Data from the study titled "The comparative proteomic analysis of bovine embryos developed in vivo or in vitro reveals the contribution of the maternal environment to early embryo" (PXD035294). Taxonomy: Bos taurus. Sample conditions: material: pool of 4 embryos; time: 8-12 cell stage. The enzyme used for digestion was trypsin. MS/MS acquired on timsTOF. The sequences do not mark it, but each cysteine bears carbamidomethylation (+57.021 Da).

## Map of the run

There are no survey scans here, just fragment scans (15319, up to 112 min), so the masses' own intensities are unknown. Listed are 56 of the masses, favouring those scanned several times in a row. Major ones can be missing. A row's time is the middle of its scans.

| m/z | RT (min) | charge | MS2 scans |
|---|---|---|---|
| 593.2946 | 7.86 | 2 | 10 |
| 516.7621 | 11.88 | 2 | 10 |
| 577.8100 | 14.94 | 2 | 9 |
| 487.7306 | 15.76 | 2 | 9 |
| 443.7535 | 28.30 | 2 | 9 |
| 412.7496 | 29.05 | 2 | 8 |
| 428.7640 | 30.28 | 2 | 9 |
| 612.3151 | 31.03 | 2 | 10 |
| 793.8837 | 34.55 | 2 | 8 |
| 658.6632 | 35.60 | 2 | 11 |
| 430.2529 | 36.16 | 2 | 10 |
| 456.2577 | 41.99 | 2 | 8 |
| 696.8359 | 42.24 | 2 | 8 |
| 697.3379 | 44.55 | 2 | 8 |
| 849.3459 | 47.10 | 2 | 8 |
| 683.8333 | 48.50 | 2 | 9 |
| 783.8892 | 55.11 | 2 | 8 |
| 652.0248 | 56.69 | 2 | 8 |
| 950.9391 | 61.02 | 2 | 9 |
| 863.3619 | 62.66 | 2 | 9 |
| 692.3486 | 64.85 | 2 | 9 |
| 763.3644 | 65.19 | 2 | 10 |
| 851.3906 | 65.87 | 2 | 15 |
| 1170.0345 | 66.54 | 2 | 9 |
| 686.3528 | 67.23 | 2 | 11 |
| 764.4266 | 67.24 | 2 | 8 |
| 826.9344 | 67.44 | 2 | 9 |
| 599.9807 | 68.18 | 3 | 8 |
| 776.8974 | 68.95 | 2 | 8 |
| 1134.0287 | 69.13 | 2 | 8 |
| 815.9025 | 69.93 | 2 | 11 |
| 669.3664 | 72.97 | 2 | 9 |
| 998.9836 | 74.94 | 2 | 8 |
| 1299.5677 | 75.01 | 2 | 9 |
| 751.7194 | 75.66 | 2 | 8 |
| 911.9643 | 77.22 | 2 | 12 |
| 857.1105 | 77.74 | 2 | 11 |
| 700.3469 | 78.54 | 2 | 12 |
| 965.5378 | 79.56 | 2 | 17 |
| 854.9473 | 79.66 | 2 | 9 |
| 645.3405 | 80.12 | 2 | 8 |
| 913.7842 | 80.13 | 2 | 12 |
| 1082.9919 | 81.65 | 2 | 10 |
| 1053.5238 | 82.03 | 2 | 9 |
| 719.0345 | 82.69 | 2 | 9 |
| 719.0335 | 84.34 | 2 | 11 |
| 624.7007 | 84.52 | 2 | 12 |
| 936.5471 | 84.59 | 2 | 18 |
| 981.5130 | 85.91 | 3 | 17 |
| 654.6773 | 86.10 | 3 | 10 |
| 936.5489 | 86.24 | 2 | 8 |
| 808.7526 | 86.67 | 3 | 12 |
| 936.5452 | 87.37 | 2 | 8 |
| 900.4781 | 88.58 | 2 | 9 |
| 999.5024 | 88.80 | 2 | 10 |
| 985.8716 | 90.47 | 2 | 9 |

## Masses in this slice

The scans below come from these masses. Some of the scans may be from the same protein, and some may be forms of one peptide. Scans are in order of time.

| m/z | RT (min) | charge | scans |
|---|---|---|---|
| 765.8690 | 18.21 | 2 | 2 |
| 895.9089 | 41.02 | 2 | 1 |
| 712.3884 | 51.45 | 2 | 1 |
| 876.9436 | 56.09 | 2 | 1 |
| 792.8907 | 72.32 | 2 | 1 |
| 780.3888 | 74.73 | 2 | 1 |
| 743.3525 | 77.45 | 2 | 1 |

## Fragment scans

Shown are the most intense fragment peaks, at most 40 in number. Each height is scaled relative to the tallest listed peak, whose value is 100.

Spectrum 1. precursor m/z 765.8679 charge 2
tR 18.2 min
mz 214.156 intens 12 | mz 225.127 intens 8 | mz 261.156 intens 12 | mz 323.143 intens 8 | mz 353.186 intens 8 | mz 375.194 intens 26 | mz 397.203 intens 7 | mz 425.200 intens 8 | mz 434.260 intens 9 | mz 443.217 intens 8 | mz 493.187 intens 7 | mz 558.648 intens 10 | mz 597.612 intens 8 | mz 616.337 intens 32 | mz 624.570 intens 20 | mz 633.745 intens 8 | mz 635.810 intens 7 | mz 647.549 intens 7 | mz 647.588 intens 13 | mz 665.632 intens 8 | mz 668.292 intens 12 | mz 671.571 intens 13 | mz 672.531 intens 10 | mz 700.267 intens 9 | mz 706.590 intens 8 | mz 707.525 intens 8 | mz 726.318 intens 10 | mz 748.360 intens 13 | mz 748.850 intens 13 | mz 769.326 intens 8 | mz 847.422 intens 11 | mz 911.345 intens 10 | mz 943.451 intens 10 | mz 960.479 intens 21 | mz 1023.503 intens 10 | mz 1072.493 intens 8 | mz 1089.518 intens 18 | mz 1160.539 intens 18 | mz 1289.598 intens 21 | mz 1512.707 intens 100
Putative IDs: {"QLEAENTEQINNK": "99%"}
Assignments: 214.156 -> a2, 225.127 -> b2-NH3, 261.156 -> y2, 353.186 -> b3-H2O, 375.194 -> y3, 425.200 -> b4-NH3, 443.217 -> int(LEAE), 616.337 -> y5, 668.292 -> b6-NH3, 769.326 -> b7-NH3, 943.451 -> y8-NH3, 960.479 -> y8, 1072.493 -> y9-NH3, 1089.518 -> y9, 1160.539 -> y10, 1289.598 -> y11

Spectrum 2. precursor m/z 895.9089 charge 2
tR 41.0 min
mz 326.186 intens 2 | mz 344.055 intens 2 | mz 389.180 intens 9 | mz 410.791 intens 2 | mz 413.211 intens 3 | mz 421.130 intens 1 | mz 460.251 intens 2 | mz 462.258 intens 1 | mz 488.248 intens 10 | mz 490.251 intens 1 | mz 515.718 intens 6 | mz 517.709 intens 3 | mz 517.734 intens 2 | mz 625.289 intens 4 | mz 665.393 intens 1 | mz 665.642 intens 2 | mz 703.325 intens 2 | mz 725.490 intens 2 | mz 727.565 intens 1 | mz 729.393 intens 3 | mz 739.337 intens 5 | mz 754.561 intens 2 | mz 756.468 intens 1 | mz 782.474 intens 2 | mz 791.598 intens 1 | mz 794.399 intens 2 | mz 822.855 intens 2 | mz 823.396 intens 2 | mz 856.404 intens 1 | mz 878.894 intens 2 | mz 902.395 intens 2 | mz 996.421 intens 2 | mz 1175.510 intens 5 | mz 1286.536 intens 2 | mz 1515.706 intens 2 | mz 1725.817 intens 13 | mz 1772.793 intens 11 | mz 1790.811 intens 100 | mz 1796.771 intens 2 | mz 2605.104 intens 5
Putative IDs: {"M(+15.99)QLVQLCYNPDHEK": "99%"}
Assignments: 389.180 -> b3, 413.211 -> y3, 488.248 -> b4, 625.289 -> y5, 665.393 -> b6-CH4SO, 729.393 -> b6, 739.337 -> y6, 822.855 -> b13++, 902.395 -> y7, 1175.510 -> y9, 1286.536 -> y10-NH3, 1515.706 -> y12, 1790.811 -> precursor

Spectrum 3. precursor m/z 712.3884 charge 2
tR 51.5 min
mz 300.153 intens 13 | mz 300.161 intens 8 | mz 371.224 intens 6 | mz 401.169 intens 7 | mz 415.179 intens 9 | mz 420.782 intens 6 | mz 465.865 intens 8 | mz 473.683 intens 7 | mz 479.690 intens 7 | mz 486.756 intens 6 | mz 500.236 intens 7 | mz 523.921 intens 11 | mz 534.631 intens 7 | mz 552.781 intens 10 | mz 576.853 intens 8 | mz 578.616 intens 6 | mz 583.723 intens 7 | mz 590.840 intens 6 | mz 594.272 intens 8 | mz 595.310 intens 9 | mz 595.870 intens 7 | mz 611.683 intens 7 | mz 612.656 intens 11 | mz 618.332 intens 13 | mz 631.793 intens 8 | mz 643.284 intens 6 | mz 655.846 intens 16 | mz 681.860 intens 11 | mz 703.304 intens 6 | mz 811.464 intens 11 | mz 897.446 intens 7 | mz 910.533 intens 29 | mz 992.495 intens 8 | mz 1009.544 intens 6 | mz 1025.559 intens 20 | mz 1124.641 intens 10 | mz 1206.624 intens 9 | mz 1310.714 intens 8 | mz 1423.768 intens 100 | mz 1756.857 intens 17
Putative IDs: {"IGEVDVELHTLAK": "99%"}
Assignments: 300.153 -> b3, 595.310 -> b6-H2O, 618.332 -> y11-H2O++, 655.846 -> y12++, 811.464 -> y7, 910.533 -> y8, 992.495 -> b9, 1025.559 -> y9, 1124.641 -> y10, 1206.624 -> b11, 1310.714 -> y12, 1423.768 -> precursor

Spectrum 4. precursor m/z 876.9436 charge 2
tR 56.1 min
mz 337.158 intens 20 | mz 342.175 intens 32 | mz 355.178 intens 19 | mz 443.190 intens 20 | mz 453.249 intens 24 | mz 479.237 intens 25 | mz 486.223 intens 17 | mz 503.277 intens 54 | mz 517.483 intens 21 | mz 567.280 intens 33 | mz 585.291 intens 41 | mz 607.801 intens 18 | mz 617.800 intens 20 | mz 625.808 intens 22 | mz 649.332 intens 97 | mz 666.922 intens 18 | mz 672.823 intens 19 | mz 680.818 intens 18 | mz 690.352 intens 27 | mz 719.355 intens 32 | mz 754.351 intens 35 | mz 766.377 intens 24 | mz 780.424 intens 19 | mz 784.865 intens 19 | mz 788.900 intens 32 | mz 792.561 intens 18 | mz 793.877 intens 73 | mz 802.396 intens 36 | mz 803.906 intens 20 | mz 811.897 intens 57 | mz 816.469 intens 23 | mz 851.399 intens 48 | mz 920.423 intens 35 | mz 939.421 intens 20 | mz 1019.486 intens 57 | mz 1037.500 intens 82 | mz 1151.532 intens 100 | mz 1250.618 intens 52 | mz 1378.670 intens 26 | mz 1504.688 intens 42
Putative IDs: {"HVQNGLDSSVNVQGSVL": "90%"}
Assignments: 342.175 -> int(VQN), 479.237 -> b4, 503.277 -> y5, 567.280 -> b11-H2O++, 625.808 -> b12++, 649.332 -> b6, 802.396 -> b16-H2O++, 851.399 -> b8, 920.423 -> b9-H2O, 1019.486 -> b10-H2O, 1037.500 -> b10, 1151.532 -> b11, 1250.618 -> b12, 1378.670 -> b13, 1504.688 -> b15-H2O

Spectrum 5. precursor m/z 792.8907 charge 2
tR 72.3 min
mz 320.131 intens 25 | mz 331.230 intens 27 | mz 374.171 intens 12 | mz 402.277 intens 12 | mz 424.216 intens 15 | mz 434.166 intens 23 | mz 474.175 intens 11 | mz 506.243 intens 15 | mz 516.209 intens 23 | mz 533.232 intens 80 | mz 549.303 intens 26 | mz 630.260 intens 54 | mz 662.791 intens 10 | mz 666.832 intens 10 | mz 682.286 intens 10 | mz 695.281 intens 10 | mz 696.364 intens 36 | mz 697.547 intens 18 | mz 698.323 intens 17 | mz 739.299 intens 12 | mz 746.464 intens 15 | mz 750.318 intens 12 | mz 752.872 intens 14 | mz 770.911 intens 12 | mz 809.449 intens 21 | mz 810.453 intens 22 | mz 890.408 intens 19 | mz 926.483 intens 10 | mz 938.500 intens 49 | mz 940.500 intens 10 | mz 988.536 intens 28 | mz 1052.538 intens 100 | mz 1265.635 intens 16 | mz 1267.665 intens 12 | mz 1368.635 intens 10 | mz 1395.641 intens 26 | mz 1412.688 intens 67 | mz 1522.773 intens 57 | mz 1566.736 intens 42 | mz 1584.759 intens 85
Putative IDs: {"TAM(+15.99)NVNEIFM(+15.99)AIAK": "70%", "TSMNVNEIFM(+15.99)AIAK": "30%"}
Assignments (top candidate): 320.131 -> b3, 331.230 -> y3, 402.277 -> y4, 434.166 -> b4, 516.209 -> b5-NH3, 533.232 -> b5, 549.303 -> y5, 630.260 -> b6-NH3, 696.364 -> y6, 698.323 -> y12-NH3++, 809.449 -> y7, 810.453 -> y7 M+1, 938.500 -> y8, 988.536 -> y9-CH4SO, 1052.538 -> y9, 1265.635 -> y11, 1395.641 -> y12-NH3, 1412.688 -> y12, 1584.759 -> precursor

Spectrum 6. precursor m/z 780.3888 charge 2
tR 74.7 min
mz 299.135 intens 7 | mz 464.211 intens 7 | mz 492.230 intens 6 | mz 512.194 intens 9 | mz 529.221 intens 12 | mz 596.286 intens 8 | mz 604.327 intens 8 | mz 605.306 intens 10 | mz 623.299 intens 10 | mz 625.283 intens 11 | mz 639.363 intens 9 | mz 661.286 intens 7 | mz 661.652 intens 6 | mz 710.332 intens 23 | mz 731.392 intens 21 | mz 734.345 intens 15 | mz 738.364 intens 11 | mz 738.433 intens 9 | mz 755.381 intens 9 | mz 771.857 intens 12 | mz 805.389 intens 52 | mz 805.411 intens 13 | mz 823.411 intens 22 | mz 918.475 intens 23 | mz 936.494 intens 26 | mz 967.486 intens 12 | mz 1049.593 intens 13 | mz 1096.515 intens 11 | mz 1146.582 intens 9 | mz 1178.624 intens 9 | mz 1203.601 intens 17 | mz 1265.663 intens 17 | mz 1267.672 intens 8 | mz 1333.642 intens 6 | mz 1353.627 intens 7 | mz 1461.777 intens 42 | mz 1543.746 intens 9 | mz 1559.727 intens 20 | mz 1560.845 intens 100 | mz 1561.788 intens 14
Putative IDs: {"LNEGDLLAEIETDK": "99%"}
Assignments: 492.230 -> y4, 512.194 -> b5-NH3, 529.221 -> b5, 605.306 -> y5, 625.283 -> b6-NH3, 734.345 -> y6, 738.364 -> b7-NH3, 755.381 -> b7, 805.389 -> y7, 918.475 -> y8, 1146.582 -> y10, 1203.601 -> y11

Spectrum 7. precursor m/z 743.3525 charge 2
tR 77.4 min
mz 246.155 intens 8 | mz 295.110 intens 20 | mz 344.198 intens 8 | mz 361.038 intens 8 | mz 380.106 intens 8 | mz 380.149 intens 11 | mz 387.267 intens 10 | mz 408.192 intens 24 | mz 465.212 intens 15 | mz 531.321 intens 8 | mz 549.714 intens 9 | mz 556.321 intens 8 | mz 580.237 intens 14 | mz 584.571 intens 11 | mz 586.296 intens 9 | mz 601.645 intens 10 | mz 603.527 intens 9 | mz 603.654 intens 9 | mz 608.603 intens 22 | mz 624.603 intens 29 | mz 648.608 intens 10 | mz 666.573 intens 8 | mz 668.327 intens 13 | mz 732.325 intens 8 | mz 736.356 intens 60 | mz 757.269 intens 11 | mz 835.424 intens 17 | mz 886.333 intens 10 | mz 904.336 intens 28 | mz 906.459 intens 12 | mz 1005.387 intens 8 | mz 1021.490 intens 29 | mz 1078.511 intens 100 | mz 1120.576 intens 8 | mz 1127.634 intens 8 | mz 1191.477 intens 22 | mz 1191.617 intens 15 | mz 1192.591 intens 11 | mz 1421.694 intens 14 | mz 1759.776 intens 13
Putative IDs: {"M(+15.99)FLGDAVDVFEAR": "99%"}
Assignments: 246.155 -> y2, 295.110 -> b2, 408.192 -> b3, 465.212 -> b4, 580.237 -> b5, 732.325 -> b7-H2O, 736.356 -> y6, 835.424 -> y7, 906.459 -> y8, 1021.490 -> y9, 1078.511 -> y10

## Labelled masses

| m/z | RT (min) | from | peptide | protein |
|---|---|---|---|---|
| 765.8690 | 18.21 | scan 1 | QLEAENTEQINNK | FAM114A1 |
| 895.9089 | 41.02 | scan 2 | M(+15.99)QLVQLCYNPDHEK | GSTM3 |
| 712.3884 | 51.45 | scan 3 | IGEVDVELHTLAK | CCNB1 |
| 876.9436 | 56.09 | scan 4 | HVQNGLDSSVNVQGSVL | WTAP |
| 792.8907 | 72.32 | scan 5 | TAM(+15.99)NVNEIFM(+15.99)AIAK (uncertain) | RAB5C, if the peptide is right |
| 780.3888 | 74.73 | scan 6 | LNEGDLLAEIETDK | DLAT |
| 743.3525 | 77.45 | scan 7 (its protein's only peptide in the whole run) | M(+15.99)FLGDAVDVFEAR | NUP58 (rests on one peptide) |